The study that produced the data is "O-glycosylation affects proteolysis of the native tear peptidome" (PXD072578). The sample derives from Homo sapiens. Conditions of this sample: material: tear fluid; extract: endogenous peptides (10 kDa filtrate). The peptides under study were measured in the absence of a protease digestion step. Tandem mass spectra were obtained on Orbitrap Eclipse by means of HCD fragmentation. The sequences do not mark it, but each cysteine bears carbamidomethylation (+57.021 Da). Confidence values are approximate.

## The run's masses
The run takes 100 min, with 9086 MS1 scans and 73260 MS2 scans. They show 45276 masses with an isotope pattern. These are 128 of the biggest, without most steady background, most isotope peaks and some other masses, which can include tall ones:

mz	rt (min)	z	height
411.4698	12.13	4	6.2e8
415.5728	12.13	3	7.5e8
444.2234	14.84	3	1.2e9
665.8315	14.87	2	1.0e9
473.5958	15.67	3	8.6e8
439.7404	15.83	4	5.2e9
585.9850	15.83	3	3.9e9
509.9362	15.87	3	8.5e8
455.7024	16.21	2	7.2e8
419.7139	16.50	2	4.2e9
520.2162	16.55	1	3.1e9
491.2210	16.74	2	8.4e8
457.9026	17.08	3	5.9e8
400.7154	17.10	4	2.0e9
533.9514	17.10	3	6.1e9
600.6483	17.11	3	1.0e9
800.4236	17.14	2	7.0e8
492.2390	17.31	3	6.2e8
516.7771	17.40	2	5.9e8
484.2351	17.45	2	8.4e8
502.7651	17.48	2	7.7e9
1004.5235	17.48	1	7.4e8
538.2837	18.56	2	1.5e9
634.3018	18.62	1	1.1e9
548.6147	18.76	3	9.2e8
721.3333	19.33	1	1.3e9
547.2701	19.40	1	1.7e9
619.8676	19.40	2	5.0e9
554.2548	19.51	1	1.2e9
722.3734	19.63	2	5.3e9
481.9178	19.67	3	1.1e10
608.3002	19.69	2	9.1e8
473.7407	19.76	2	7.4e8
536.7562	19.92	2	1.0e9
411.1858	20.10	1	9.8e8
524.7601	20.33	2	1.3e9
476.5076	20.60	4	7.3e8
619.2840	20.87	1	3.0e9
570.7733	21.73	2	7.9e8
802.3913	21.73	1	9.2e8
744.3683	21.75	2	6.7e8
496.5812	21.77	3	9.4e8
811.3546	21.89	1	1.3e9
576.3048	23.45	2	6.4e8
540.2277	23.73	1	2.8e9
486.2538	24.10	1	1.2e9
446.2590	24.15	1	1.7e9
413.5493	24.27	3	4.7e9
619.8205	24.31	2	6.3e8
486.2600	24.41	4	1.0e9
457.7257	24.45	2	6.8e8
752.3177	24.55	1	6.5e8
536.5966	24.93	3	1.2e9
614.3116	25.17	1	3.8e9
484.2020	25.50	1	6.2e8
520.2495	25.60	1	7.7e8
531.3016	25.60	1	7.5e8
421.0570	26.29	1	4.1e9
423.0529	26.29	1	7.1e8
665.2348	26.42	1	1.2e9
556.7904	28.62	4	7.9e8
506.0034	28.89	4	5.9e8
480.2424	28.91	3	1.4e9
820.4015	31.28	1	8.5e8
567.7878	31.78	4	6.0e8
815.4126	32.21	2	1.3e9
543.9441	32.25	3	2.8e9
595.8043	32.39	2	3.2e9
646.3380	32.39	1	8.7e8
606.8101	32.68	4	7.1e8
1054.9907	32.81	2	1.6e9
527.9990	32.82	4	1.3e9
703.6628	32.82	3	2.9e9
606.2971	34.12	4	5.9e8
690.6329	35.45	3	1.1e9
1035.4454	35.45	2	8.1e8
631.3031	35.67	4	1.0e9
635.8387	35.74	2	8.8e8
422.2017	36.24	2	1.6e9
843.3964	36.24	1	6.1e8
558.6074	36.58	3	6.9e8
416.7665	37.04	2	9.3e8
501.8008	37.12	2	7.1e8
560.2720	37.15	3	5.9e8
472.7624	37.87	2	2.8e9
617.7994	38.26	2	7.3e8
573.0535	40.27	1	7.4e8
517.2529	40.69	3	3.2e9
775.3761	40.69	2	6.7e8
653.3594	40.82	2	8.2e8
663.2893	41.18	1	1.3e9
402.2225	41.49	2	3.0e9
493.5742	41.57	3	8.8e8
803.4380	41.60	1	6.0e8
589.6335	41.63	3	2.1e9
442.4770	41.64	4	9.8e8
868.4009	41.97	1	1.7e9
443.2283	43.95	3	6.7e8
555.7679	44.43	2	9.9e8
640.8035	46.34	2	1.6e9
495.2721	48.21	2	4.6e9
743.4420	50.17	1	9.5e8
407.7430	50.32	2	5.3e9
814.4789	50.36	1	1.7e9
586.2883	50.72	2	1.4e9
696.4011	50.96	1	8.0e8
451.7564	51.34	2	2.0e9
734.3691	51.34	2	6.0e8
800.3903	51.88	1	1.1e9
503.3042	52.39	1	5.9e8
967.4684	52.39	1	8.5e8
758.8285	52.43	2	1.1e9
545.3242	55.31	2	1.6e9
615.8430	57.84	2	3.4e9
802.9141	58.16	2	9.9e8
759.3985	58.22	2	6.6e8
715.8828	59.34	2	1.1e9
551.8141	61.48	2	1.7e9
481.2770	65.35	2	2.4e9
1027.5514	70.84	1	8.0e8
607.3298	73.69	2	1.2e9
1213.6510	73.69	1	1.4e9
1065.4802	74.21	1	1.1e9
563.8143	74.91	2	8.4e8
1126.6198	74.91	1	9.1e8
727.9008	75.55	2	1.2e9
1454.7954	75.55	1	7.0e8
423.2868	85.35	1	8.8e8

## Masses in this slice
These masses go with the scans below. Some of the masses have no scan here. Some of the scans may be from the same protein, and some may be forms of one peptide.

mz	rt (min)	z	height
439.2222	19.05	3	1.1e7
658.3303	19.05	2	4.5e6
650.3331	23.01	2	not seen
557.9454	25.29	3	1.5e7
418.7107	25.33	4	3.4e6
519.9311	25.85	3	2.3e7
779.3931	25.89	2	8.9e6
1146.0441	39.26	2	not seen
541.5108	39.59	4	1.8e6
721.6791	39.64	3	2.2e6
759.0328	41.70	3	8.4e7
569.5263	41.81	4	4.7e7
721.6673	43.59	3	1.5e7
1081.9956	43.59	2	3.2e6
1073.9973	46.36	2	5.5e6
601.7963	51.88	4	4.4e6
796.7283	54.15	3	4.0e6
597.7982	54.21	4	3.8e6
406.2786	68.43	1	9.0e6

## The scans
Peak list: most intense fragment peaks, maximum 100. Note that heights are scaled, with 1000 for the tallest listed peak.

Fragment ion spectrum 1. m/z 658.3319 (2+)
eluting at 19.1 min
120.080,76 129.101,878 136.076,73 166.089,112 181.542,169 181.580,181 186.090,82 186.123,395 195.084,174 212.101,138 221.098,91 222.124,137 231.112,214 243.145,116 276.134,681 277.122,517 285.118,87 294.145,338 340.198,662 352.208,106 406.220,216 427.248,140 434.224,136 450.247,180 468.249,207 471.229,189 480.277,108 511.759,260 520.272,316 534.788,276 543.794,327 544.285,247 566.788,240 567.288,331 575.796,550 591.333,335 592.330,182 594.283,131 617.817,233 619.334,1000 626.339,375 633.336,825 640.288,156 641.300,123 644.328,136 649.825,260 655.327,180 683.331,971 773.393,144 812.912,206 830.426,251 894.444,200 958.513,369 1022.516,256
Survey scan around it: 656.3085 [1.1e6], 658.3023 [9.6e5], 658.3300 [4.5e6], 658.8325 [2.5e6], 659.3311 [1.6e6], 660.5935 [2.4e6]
Candidates:
1. KGM[Oxidation]HGGVPGGKQF | high, 90%
Peak assignments: 619.334 b7-CH4SO, 683.331 b7, 633.336 y6, 276.134 y2-H2O, 340.198 int PGGK, 575.796 b12^2, 277.122 y2-NH3, 186.123 b2, 294.145 y2, 567.288 b12-NH3^2, 649.825 precursor-NH3^2, 511.759 b11^2, 1022.516 b11, 830.426 b10-CH4SO, 566.788 b12-H2O^2, 406.220 b4-CH4SO, 212.101 int PGG, 594.283 y12^2, 243.145 int GGK, 166.089 y1, 120.080 F immonium

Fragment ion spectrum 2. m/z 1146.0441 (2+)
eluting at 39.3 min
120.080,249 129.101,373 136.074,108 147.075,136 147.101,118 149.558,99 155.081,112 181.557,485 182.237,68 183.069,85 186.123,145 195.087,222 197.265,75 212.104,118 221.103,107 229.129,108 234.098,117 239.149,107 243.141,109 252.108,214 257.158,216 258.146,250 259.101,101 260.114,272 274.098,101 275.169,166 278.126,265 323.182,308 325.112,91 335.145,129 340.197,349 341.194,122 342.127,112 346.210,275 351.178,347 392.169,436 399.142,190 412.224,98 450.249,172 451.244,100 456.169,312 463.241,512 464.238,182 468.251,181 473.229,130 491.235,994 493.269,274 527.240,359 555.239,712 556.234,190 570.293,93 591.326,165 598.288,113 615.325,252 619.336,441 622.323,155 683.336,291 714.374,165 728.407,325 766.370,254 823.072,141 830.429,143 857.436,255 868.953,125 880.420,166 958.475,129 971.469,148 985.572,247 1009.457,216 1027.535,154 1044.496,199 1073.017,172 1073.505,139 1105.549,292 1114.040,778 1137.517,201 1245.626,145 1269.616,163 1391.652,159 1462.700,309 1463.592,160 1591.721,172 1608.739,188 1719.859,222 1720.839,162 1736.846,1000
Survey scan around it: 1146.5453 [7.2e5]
Candidates:
1. GM[Oxidation]HGGVPGGKQFIENGSEFAQK | very high, 98%
Peak assignments: 1736.846 y16, 491.235 b6-CH4SO, 555.239 b6, 392.169 b5-CH4SO, 527.240 a6, 340.197 int PGGK, 351.178 int HGGV, 456.169 b5, 346.210 y3, 493.269 y4, 278.126 b3-CH4SO, 766.370 y7, 615.325 int PGGKQF, 258.146 y2-NH3, 120.080 F immonium, 1719.859 y16-NH3, 1009.457 y9, 252.108 int HGG, 1137.517 precursor-NH3^2, 399.142 b4, 275.169 y2, 880.420 y8, 1269.616 y11, 622.323 y5, 830.429 b10-CH4SO, 335.145 b4-CH4SO, 212.104 int PGG, 342.127 b3

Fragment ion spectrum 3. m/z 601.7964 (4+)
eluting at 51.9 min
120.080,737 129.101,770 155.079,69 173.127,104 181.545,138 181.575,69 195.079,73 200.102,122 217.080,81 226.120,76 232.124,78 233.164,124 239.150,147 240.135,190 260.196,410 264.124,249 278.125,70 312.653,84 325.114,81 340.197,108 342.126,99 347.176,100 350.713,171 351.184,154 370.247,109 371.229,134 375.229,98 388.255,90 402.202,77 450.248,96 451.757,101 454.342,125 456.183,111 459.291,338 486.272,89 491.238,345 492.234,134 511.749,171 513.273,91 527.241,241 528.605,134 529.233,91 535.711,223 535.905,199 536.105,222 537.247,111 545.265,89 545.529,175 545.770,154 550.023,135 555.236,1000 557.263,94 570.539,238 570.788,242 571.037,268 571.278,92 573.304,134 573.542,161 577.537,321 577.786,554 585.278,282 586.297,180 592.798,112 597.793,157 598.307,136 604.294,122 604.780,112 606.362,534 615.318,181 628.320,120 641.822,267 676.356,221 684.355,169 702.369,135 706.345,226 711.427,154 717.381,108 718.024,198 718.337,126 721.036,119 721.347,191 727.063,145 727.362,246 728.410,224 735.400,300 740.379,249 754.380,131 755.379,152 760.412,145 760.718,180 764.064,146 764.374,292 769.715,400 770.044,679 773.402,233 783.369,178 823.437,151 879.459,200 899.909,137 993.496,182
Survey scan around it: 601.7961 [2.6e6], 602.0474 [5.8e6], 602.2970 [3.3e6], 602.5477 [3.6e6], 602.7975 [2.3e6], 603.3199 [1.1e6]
Relative to scan 2, the neutral mass is about 113.08 Da heavier. Shared peaks include scan 2's b3 and b6. Moved by the same mass: that scan's y2 to 388.255 (y3 here), y3 to 459.291 (y4 here), y4 to 606.362 (y5 here), y5 to 735.400 (y6 here), y7 to 879.459 (y8 here).
Candidates:
1. GM[Oxidation]HGGVPGGKQFIENGSEFAQKL | very high, 98%
Peak assignments: 555.236 b6, 120.080 F immonium, 606.362 y5, 260.196 y2, 491.238 b6-CH4SO, 459.291 y4, 735.400 y6, 585.278 b12^2, 641.822 b13^2, 527.241 a6, 706.345 b14^2, 879.459 y8, 993.496 y9, 783.369 b16-NH3^2, 511.749 b11^2, 899.909 b18^2, 371.229 y3-NH3, 370.247 y3-H2O, 340.197 int PGGK, 717.381 y6-H2O, 342.126 b3, 557.263 b17^3, 388.255 y3, 278.125 b6^2

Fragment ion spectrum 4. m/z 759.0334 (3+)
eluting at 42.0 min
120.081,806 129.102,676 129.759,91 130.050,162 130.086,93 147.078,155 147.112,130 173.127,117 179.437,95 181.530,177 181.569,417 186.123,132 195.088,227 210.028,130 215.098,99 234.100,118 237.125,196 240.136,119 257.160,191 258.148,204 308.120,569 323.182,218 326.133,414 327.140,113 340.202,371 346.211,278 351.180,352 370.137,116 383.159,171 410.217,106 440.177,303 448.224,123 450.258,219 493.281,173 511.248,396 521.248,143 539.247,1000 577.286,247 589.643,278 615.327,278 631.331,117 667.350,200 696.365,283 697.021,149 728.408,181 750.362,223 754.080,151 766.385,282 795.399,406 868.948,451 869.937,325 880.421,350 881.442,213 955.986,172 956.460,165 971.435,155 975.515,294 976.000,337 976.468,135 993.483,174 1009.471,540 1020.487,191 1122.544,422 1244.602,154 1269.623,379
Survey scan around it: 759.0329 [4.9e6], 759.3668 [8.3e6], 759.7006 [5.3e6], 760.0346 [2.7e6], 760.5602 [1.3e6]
Compared with scan 2, the neutral mass is about 16.00 Da lighter. Shared peaks include that scan's y3, y4, y7, y8, y9 and y11. Shifted by that mass: scan 2's b3 to 326.133, b5 to 440.177, b6 to 539.247.
Candidates:
1. GMHGGVPGGKQFIENGSEFAQK | very high, 99%
Peak assignments: 539.247 b6, 120.081 F immonium, 129.102 y1-H2O, 308.120 b3-H2O, 1009.471 y9, 868.948 y16^2, 1122.544 y10, 326.133 b3, 511.248 a6, 1269.623 y11, 340.202 int PGGK, 351.180 int HGGV, 880.421 y8, 440.177 b5, 975.515 y19^2, 766.385 y7, 615.327 int PGGKQF, 346.211 y3, 577.286 b12^2, 195.088 int HG, 258.148 y2-NH3, 493.281 y4, 383.159 b4, 956.460 b19-H2O^2, 147.112 y1, 130.086 y1-NH3

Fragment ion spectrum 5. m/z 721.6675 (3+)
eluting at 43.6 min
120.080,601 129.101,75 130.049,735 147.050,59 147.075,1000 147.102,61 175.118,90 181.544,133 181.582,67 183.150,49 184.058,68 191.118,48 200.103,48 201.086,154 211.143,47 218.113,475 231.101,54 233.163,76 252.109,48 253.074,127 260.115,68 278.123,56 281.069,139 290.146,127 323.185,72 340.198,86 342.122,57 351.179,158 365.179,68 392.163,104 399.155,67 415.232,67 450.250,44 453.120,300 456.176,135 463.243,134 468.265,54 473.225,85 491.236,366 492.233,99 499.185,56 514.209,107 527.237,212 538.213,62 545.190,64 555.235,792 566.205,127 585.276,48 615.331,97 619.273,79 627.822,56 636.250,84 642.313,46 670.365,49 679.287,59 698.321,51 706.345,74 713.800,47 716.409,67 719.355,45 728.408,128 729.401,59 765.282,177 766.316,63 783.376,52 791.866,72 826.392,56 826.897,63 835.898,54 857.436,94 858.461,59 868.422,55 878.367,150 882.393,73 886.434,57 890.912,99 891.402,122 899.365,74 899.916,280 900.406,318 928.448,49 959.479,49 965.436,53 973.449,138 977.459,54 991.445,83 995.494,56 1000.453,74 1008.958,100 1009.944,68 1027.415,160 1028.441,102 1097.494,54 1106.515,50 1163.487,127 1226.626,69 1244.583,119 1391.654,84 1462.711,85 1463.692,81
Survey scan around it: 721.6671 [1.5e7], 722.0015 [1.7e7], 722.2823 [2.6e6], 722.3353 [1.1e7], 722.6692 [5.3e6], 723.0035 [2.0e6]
Compared with scan 2, the neutral mass is about 128.09 Da lighter. The peaks in common include that scan's b3 and b6. Moved by the same mass: scan 2's y2 to 147.075 (y1 here), y3 to 218.113 (y2 here), y4 to 365.179 (y3 here).
Candidates:
1. GM[Oxidation]HGGVPGGKQFIENGSEFAQ | high, 90%
Peak assignments: 147.075 y1, 555.235 b6, 130.049 y1-NH3, 120.080 F immonium, 218.113 y2, 491.236 b6-CH4SO, 899.916 b18^2, 527.237 a6, 351.179 int HGGV, 201.086 y2-NH3, 973.449 b19^2, 891.402 b18-NH3^2, 1008.958 b20^2, 890.912 b18-H2O^2, 340.198 int PGGK, 706.345 b14^2, 1000.453 b20-NH3^2, 791.866 b16^2, 365.179 y3, 766.316 b9, 826.897 b17-H2O^2 iso1, 342.122 b3, 826.392 b17-H2O^2, 278.123 b6^2, 783.376 b16-NH3^2, 585.276 b12^2, 252.109 int HGG, 200.103 y2-H2O

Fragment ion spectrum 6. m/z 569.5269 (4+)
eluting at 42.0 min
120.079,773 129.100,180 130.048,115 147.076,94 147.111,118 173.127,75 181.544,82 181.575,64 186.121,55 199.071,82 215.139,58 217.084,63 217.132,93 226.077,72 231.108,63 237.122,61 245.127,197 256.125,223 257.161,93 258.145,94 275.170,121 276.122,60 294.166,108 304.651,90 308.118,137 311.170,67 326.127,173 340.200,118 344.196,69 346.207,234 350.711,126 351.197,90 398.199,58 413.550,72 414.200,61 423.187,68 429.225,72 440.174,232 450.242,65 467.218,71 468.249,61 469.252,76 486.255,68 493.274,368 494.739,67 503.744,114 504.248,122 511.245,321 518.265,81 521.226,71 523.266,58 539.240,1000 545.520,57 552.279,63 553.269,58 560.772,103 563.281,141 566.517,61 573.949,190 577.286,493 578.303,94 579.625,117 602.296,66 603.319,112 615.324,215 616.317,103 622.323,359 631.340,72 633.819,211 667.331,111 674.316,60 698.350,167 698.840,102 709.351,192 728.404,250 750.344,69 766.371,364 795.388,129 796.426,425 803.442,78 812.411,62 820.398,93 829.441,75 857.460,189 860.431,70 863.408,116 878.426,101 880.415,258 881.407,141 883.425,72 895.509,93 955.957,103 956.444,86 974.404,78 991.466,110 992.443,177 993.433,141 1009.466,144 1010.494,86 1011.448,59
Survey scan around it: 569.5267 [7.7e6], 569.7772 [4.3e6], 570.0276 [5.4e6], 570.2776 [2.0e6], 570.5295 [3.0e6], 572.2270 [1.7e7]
The same neutral mass as scan 4, in a different charge state and at about the same time. Shared peaks include scan 4's b6, b12^2, y1, y3, y4, y7, y8 and y9.
Candidates:
1. GMHGGVPGGKQFIENGSEFAQK | very high, 99%
Peak assignments: 539.240 b6, 120.079 F immonium, 577.286 b12^2, 493.274 y4, 766.371 y7, 622.323 y5, 511.245 a6, 880.415 y8, 346.207 y3, 440.174 b5, 615.324 int PGGKQF, 633.819 b13^2, 709.351 y6, 129.100 y1-H2O, 992.443 y9-NH3, 326.127 b3, 698.350 b14^2, 1009.466 y9, 308.118 b3-H2O, 504.248 int FIEN, 275.170 y2, 147.111 y1, 340.200 int PGGK, 579.625 y16^3, 503.744 b11^2, 991.466 y9-H2O, 878.426 b10, 258.145 y2-NH3, 257.161 y2-H2O, 820.398 y15^2, 956.444 b19-H2O^2, 521.226 b6-H2O, 860.431 b10-H2O, 750.344 b9, 311.170 int GGVP, 494.739 b11-H2O^2, 414.200 int IENG, 553.269 y10-NH3^2, 186.121 int GK

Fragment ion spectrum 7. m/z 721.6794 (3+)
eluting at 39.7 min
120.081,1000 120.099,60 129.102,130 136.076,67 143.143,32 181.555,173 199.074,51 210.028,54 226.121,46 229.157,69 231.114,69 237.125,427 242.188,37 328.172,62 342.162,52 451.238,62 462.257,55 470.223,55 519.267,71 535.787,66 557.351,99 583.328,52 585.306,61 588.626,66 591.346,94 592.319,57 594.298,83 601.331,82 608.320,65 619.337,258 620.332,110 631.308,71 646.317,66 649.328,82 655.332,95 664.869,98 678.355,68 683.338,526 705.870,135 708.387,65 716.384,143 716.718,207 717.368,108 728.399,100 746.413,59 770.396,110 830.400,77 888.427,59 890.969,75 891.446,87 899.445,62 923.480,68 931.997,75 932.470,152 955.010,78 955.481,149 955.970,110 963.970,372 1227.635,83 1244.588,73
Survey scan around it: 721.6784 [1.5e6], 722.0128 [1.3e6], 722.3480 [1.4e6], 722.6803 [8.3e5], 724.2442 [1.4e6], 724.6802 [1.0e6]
Candidates:
1. KGM[Oxidation]HGGVPGGKQFIENGSEFA | high, 90%
Peak assignments: 120.081 F immonium, 683.338 b7, 237.125 y2, 963.970 b19^2, 619.337 b7-CH4SO, 716.384 b8-CH4SO, 705.870 b14^2, 770.396 b15^2, 649.328 b13^2, 899.445 b18^2, 470.223 b4

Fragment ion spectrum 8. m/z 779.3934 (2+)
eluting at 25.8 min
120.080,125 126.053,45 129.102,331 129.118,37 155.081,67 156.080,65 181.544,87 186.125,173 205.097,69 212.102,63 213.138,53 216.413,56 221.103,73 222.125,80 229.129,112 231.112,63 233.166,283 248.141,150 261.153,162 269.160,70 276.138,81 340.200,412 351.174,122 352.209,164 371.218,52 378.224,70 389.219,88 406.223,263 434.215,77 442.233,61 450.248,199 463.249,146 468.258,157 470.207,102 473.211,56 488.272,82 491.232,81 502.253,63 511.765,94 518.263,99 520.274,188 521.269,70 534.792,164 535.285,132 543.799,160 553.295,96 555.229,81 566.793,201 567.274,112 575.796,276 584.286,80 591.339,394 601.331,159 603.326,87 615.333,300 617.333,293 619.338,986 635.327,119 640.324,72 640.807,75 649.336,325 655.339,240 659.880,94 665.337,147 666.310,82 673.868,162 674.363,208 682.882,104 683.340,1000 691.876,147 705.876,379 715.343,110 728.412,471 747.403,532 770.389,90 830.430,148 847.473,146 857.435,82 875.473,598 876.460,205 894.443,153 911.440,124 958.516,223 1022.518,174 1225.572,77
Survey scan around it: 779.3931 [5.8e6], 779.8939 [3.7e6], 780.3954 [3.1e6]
Compared with scan 1, the neutral mass is about 242.12 Da heavier. Recurring here: that scan's b2, b7, b11, b11^2 and b12^2. Moved by the same mass, divided by the ion's charge: that scan's y6 to 875.473 (y8 here), y12^2 to 715.343 (y14^2 here).
Candidates:
1. KGM[Oxidation]HGGVPGGKQFIE | very high, 99%
Peak assignments: 683.340 b7, 619.338 b7-CH4SO, 875.473 y8, 747.403 precursor-CH4SO^2, 340.200 int PGGK, 705.876 b14^2, 649.336 b13^2, 615.333 int PGGKQF, 575.796 b12^2, 406.223 b4-CH4SO, 655.339 a7, 566.793 b12-H2O^2, 1022.518 b11, 186.125 b2, 468.258 int PGGKQ, 894.443 b10, 830.430 b10-CH4SO, 120.080 F immonium, 567.274 b12-NH3^2, 715.343 y14^2, 518.263 y4-H2O, 511.765 b11^2, 770.389 precursor-H2O^2, 389.219 int QFI, 857.435 y8-H2O, 666.310 b7-NH3, 640.807 b13-NH3^2, 640.324 b13-H2O^2, 269.160 b3-CH4SO

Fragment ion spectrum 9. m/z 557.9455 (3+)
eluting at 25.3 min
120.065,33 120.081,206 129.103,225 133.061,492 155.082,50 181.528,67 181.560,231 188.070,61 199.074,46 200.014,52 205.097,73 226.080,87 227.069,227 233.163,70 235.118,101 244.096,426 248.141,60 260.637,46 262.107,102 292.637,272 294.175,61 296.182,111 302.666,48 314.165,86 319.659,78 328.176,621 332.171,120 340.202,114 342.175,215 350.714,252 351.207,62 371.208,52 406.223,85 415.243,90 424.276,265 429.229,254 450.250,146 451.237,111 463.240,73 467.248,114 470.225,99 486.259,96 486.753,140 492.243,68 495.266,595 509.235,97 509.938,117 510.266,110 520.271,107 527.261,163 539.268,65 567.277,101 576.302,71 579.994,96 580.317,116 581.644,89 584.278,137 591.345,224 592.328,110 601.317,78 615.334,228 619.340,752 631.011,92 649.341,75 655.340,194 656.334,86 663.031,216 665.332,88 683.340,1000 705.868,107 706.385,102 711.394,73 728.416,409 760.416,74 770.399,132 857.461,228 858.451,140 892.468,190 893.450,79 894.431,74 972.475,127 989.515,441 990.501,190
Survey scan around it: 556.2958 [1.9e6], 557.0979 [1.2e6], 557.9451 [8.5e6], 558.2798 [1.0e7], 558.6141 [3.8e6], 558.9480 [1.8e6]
Compared with scan 8, the neutral mass is about 114.04 Da heavier. Recurring here: scan 8's b7, b10, b13^2 and b14^2. Moved by the same mass: that scan's y8 to 989.515 (y9 here).
Candidates:
1. KGM[Oxidation]HGGVPGGKQFIEN | high, 90%
Peak assignments: 683.340 b7, 619.340 b7-CH4SO, 495.266 y9^2, 133.061 y1, 989.515 y9, 244.096 y2-H2O, 292.637 b6^2, 615.334 int PGGKQF, 342.175 b7^2, 120.081 F immonium, 655.340 a7, 892.468 y8, 486.753 y9-NH3^2, 584.278 b6, 770.399 b15^2, 972.475 y9-NH3, 340.202 int PGGK, 520.271 b6-CH4SO, 705.868 b14^2, 262.107 y2, 567.277 b12-NH3^2, 470.225 b4, 509.235 b5-H2O, 486.259 y9-H2O^2, 665.332 b7-H2O, 406.223 b4-CH4SO, 649.341 b13^2, 894.431 b10, 760.416 y6-H2O, 371.208 int GGKQ

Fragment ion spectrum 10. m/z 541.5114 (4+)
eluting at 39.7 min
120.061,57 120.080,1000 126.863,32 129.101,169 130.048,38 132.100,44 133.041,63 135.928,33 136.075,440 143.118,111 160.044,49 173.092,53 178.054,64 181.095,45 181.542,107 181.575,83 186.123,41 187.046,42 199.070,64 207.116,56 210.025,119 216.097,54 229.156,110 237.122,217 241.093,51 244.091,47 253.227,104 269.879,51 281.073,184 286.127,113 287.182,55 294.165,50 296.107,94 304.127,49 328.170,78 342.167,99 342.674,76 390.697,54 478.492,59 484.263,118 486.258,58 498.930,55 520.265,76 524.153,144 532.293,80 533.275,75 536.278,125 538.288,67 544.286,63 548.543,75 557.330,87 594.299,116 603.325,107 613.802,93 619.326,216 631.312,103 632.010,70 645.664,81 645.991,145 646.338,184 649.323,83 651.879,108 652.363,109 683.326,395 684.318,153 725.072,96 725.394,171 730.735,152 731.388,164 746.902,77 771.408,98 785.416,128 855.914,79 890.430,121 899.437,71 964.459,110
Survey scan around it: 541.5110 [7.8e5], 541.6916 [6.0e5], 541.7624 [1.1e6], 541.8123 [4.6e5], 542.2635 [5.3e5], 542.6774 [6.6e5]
Same neutral mass as scan 7, in a different charge state and at about the same time. Shared peaks include scan 7's b7, b13^2, b18^2 and y2.
Candidates:
1. KGM[Oxidation]HGGVPGGKQFIENGSEFA | high, 90%
Peak assignments: 120.080 F immonium, 683.326 b7, 237.122 y2, 619.326 b7-CH4SO, 890.430 b18-H2O^2, 342.167 b7^2, 649.323 b13^2, 855.914 b17^2, 899.437 b18^2, 390.697 b8^2, 186.123 b2

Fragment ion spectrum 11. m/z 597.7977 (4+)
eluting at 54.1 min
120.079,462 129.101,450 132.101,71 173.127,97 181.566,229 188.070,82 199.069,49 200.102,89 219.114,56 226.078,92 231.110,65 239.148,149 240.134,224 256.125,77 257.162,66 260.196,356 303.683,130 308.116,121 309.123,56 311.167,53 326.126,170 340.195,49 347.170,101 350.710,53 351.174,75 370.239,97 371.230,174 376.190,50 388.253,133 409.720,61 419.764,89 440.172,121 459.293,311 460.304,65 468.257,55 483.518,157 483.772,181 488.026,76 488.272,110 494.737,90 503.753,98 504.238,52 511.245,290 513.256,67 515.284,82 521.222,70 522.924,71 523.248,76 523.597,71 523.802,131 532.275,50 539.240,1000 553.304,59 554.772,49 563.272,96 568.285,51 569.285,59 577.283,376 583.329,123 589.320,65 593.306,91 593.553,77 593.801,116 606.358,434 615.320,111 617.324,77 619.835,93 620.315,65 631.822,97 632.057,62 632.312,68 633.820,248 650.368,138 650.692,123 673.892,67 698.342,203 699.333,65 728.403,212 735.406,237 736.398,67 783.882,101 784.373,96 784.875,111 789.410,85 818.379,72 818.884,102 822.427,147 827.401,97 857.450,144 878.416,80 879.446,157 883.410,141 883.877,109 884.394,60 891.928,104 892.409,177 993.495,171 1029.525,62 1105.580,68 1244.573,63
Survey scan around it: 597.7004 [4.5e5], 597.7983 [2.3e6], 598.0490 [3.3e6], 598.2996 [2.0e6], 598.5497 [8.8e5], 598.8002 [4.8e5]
Compared with scan 3, the neutral mass is about 15.99 Da lighter. Recurring here: that scan's y2, y3, y4, y5, y6, y8 and y9. Moved by the same mass, divided by the ion's charge: that scan's b3 to 326.126, b6 to 539.240, b11^2 to 503.753, b12^2 to 577.283, b13^2 to 633.820.
Candidates:
1. GMHGGVPGGKQFIENGSEFAQKL | very high, 99%
Peak assignments: 539.240 b6, 120.079 F immonium, 606.358 y5, 577.283 b12^2, 260.196 y2, 459.293 y4, 511.245 a6, 633.820 b13^2, 735.406 y6, 698.342 b14^2, 371.230 y3-NH3, 993.495 y9, 326.126 b3, 879.446 y8, 822.427 y7, 883.410 b18-NH3^2, 388.253 y3, 303.683 y5^2, 308.116 b3-H2O, 440.172 b5, 593.801 precursor-NH3^4 iso1, 615.320 int PGGKQF, 891.928 b18^2, 818.884 b17-NH3^2, 347.170 int FAQ, 783.882 b16^2, 503.753 b11^2, 827.401 b17^2, 593.306 precursor-H2O^4, 494.737 b11-H2O^2, 200.102 int AQ, 878.416 b10, 593.553 precursor-NH3^4, 617.324 y17^3, 351.174 int HGGV, 818.379 b17-H2O^2, 522.924 b16^3, 132.101 y1, 521.222 b6-H2O, 257.162 int KQ, 219.114 int FA, 468.257 int PGGKQ, 568.285 b12-H2O^2, 340.195 int PGGK

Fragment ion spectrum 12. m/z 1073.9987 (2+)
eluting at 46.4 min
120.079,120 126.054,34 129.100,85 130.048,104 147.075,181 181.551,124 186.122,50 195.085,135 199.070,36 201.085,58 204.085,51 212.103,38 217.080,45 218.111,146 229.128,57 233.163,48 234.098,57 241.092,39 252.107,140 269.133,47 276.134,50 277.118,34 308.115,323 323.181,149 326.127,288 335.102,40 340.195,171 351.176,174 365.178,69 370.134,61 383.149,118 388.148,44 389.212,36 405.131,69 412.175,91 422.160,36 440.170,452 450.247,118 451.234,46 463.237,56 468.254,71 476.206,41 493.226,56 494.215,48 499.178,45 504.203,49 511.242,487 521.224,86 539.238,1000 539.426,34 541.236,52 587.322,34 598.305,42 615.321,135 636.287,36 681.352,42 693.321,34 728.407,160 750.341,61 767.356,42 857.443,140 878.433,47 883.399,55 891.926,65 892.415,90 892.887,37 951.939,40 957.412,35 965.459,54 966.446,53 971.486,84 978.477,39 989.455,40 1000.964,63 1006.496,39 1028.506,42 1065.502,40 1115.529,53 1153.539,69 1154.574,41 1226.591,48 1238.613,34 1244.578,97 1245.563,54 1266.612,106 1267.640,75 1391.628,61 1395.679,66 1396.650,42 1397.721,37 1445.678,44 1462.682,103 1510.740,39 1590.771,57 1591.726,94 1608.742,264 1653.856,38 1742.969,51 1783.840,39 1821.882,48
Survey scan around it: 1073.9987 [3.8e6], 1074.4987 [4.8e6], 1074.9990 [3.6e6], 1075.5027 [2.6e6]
Relative to scan 5, this peptide measures about 16.00 Da lighter. Shared peaks include scan 5's y1, y2 and y3. Moved by the same mass, divided by the ion's charge: scan 5's b3 to 326.127, b6 to 539.238, b18^2 to 891.926, b19^2 to 965.459, b20^2 to 1000.964.
Candidates:
1. GMHGGVPGGKQFIENGSEFAQ | very high, 99%
Peak assignments: 539.238 b6, 511.242 a6, 440.170 b5, 308.115 b3-H2O, 326.127 b3, 1608.742 y15, 147.075 y1, 351.176 int HGGV, 340.195 int PGGK, 218.111 y2, 252.107 int HGG, 615.321 int PGGKQF, 195.085 int HG, 120.079 F immonium, 383.149 b4, 130.048 y1-NH3, 1591.726 y15-NH3, 412.175 a5, 521.224 b6-H2O, 468.254 int PGGKQ, 1153.539 b12, 365.178 y3, 1395.679 b14, 891.926 b18^2, 1000.964 b20^2, 750.341 b9, 201.085 y2-NH3, 1590.771 y15-H2O, 883.399 b18-NH3^2, 965.459 b19^2, 186.122 int GK, 276.134 int QF, 1821.882 y18, 878.433 b10, 217.080 int SE, 388.148 int ENGS, 476.206 y4-H2O, 1065.502 precursor-NH3^2, 989.455 b11-NH3, 1006.496 b11, 212.103 int PGG, 422.160 b5-H2O, 636.287 b7, 199.070 int SE-H2O, 277.118 int EF, 693.321 b8

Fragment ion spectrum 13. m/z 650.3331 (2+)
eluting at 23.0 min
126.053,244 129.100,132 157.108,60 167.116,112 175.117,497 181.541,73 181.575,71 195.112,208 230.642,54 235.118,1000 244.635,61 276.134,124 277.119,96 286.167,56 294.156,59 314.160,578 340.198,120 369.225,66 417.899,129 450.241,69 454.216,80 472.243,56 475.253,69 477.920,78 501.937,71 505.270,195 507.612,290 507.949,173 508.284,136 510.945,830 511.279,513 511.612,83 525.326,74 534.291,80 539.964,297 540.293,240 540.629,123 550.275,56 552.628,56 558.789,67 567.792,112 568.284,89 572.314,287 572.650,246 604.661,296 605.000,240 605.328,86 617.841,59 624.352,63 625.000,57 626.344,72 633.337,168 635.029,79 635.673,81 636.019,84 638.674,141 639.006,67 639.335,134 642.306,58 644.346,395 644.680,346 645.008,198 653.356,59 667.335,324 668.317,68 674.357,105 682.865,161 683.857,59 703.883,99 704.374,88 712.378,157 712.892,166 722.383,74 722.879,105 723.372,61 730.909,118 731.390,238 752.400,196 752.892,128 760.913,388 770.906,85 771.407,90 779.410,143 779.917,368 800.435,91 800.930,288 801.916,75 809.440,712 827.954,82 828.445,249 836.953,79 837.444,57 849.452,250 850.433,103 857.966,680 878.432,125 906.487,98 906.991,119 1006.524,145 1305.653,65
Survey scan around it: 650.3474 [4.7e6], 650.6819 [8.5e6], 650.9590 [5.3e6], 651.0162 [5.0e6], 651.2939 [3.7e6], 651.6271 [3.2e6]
Compared with scan 1, this peptide measures about 16.00 Da lighter. Recurring here: that scan's y6. Shifted by that mass, divided by the ion's charge: that scan's b7 to 667.335, b11 to 1006.524, b12^2 to 567.792.
Candidates:
1. KGMHGGVPGGKQF | high, 90%
Peak assignments: 667.335 b7, 633.337 y6, 1006.524 b11, 639.335 a7, 878.432 b10, 276.134 y2-H2O, 567.792 b12^2, 850.433 a10, 277.119 y2-NH3, 454.216 b4, 558.789 b12-H2O^2

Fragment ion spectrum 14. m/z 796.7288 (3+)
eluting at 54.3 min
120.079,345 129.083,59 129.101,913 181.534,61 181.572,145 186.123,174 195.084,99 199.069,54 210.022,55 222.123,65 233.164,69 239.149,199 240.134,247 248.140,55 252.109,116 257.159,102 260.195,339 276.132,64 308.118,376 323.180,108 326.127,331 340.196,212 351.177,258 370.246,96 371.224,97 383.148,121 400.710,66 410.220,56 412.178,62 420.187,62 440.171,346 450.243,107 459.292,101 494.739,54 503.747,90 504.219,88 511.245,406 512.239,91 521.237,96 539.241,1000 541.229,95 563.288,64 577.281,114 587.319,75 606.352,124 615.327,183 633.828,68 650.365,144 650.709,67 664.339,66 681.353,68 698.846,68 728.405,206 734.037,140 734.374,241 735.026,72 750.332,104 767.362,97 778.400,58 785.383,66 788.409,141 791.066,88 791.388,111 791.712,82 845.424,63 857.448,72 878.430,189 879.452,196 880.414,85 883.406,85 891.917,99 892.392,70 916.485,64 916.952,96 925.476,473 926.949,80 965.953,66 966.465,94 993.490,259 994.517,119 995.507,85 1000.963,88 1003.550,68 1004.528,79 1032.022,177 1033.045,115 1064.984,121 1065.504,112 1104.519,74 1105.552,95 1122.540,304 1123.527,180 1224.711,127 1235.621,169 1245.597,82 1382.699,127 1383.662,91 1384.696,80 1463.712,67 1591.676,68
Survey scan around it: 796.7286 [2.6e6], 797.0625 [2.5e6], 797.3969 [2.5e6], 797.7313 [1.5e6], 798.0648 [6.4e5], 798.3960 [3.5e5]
Same neutral mass as scan 11, in a different charge state and at about the same time. The peaks in common include that scan's b12^2, b13^2, b18^2, y2, y4, y5, y8 and y9.
Candidates:
1. GMHGGVPGGKQFIENGSEFAQKL | very high, 99%
Peak assignments: 539.241 b6, 925.476 y17^2, 511.245 a6, 308.118 b3-H2O, 440.171 b5, 120.079 F immonium, 260.195 y2, 326.127 b3, 1122.540 y10, 993.490 y9, 351.177 int HGGV, 734.374 y21^3 iso1, 340.196 int PGGK, 879.452 y8, 878.430 b10, 615.327 int PGGKQF, 1032.022 y20^2, 186.123 int GK, 1235.621 y11, 734.037 y21^3, 1382.699 y12, 606.352 y5, 383.148 b4, 1064.984 b21^2, 994.517 y19-H2O^2, 252.109 int HGG, 577.281 b12^2, 750.332 b9, 257.159 int KQ, 459.292 y4, 891.917 b18^2, 371.224 y3-NH3, 521.237 b6-H2O, 916.952 y17-NH3^2, 370.246 y3-H2O, 503.747 b11^2, 1000.963 b20^2, 791.066 precursor-NH3^3, 883.406 b18-NH3^2, 1104.519 y10-H2O, 633.828 b13^2, 916.485 y17-H2O^2, 276.132 int QF, 412.178 a5, 248.140 int QF-CO, 494.739 b11-H2O^2

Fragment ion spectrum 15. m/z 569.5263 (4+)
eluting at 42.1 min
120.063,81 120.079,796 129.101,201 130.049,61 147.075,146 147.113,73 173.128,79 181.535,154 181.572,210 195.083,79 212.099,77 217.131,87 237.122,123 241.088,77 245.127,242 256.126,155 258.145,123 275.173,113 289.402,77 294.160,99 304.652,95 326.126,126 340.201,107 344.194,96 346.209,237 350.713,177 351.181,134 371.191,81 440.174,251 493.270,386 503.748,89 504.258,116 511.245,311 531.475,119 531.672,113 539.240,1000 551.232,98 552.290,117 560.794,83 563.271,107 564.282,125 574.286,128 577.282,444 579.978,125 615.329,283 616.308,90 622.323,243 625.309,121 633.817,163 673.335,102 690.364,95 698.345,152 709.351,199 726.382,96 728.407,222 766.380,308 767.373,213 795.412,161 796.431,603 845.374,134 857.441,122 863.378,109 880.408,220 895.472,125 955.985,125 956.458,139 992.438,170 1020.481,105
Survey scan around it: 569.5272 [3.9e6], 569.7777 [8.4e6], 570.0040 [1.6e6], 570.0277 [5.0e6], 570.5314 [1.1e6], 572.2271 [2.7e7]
The same neutral mass as scan 4, at another charge and at about the same time. Recurring here: that scan's b5, b6, b12^2, y1, y3, y4, y7 and y8.
Candidates:
1. GMHGGVPGGKQFIENGSEFAQK | very high, 99%
Peak assignments: 539.240 b6, 120.079 F immonium, 577.282 b12^2, 493.270 y4, 511.245 a6, 766.380 y7, 615.329 int PGGKQF, 440.174 b5, 622.323 y5, 346.209 y3, 880.408 y8, 129.101 y1-H2O, 709.351 y6, 992.438 y9-NH3, 633.817 b13^2, 698.345 b14^2, 956.458 b19-H2O^2, 326.126 b3, 258.145 y2-NH3, 625.309 b13-NH3^2, 275.173 y2, 863.378 y8-NH3, 340.201 int PGGK, 503.748 b11^2, 147.113 y1

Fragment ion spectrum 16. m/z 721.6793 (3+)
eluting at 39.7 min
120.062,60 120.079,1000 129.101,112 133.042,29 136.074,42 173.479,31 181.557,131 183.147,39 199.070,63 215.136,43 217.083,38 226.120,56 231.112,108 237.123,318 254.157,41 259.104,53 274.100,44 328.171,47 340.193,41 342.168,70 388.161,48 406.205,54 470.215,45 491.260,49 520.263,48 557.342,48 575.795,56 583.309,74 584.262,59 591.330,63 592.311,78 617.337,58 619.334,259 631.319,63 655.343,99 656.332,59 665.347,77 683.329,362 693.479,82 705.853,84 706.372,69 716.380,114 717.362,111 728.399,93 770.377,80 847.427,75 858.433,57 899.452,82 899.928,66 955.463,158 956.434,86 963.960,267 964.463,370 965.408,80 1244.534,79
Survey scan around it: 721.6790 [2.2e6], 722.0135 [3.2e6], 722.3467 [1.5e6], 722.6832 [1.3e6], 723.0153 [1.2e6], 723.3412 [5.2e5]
Same precursor as scan 7 and at about the same time. Recurring here: that scan's b4, b7, b18^2, b19^2 and y2.
Candidates:
1. KGM[Oxidation]HGGVPGGKQFIENGSEFA | high, 90%
Peak assignments: 120.079 F immonium, 964.463 b19^2 iso1, 683.329 b7, 237.123 y2, 963.960 b19^2, 619.334 b7-CH4SO, 955.463 b19-NH3^2, 716.380 b8-CH4SO, 899.452 b18^2, 770.377 b15^2, 847.427 y17^2, 342.168 b7^2, 199.070 int SE-H2O, 584.262 b6, 575.795 b12^2, 259.104 int NGS, 520.263 b6-CH4SO, 470.215 b4, 217.083 int SE

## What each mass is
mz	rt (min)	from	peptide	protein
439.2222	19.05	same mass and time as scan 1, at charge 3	KGM[Oxidation]HGGVPGGKQF	LACRT
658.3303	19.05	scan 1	KGM[Oxidation]HGGVPGGKQF	LACRT
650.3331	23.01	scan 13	KGMHGGVPGGKQF	LACRT
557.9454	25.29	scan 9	KGM[Oxidation]HGGVPGGKQFIEN	LACRT
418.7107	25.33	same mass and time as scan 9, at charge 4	KGM[Oxidation]HGGVPGGKQFIEN	LACRT
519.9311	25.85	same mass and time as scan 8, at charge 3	KGM[Oxidation]HGGVPGGKQFIE	LACRT
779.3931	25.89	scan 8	KGM[Oxidation]HGGVPGGKQFIE	LACRT
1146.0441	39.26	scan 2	GM[Oxidation]HGGVPGGKQFIENGSEFAQK	LACRT
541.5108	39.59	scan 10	KGM[Oxidation]HGGVPGGKQFIENGSEFA	LACRT
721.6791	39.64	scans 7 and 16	KGM[Oxidation]HGGVPGGKQFIENGSEFA	LACRT
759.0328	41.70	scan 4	GMHGGVPGGKQFIENGSEFAQK	LACRT
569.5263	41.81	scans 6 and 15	GMHGGVPGGKQFIENGSEFAQK	LACRT
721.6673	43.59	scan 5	GM[Oxidation]HGGVPGGKQFIENGSEFAQ	LACRT
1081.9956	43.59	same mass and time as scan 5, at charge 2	GM[Oxidation]HGGVPGGKQFIENGSEFAQ	LACRT
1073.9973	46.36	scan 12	GMHGGVPGGKQFIENGSEFAQ	LACRT
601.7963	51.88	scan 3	GM[Oxidation]HGGVPGGKQFIENGSEFAQKL	LACRT
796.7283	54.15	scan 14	GMHGGVPGGKQFIENGSEFAQKL	LACRT
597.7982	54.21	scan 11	GMHGGVPGGKQFIENGSEFAQKL	LACRT
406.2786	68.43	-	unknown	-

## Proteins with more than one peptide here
- Scans 1, 2, 3, 4, 5, 6, 7, 8, 9, 10, 11, 12, 13, 14, 15 and 16: 7 peptides of Extracellular glycoprotein lacritin (LACRT, Q9GZZ8). These scans cover residues 104-127 of its 138 residues.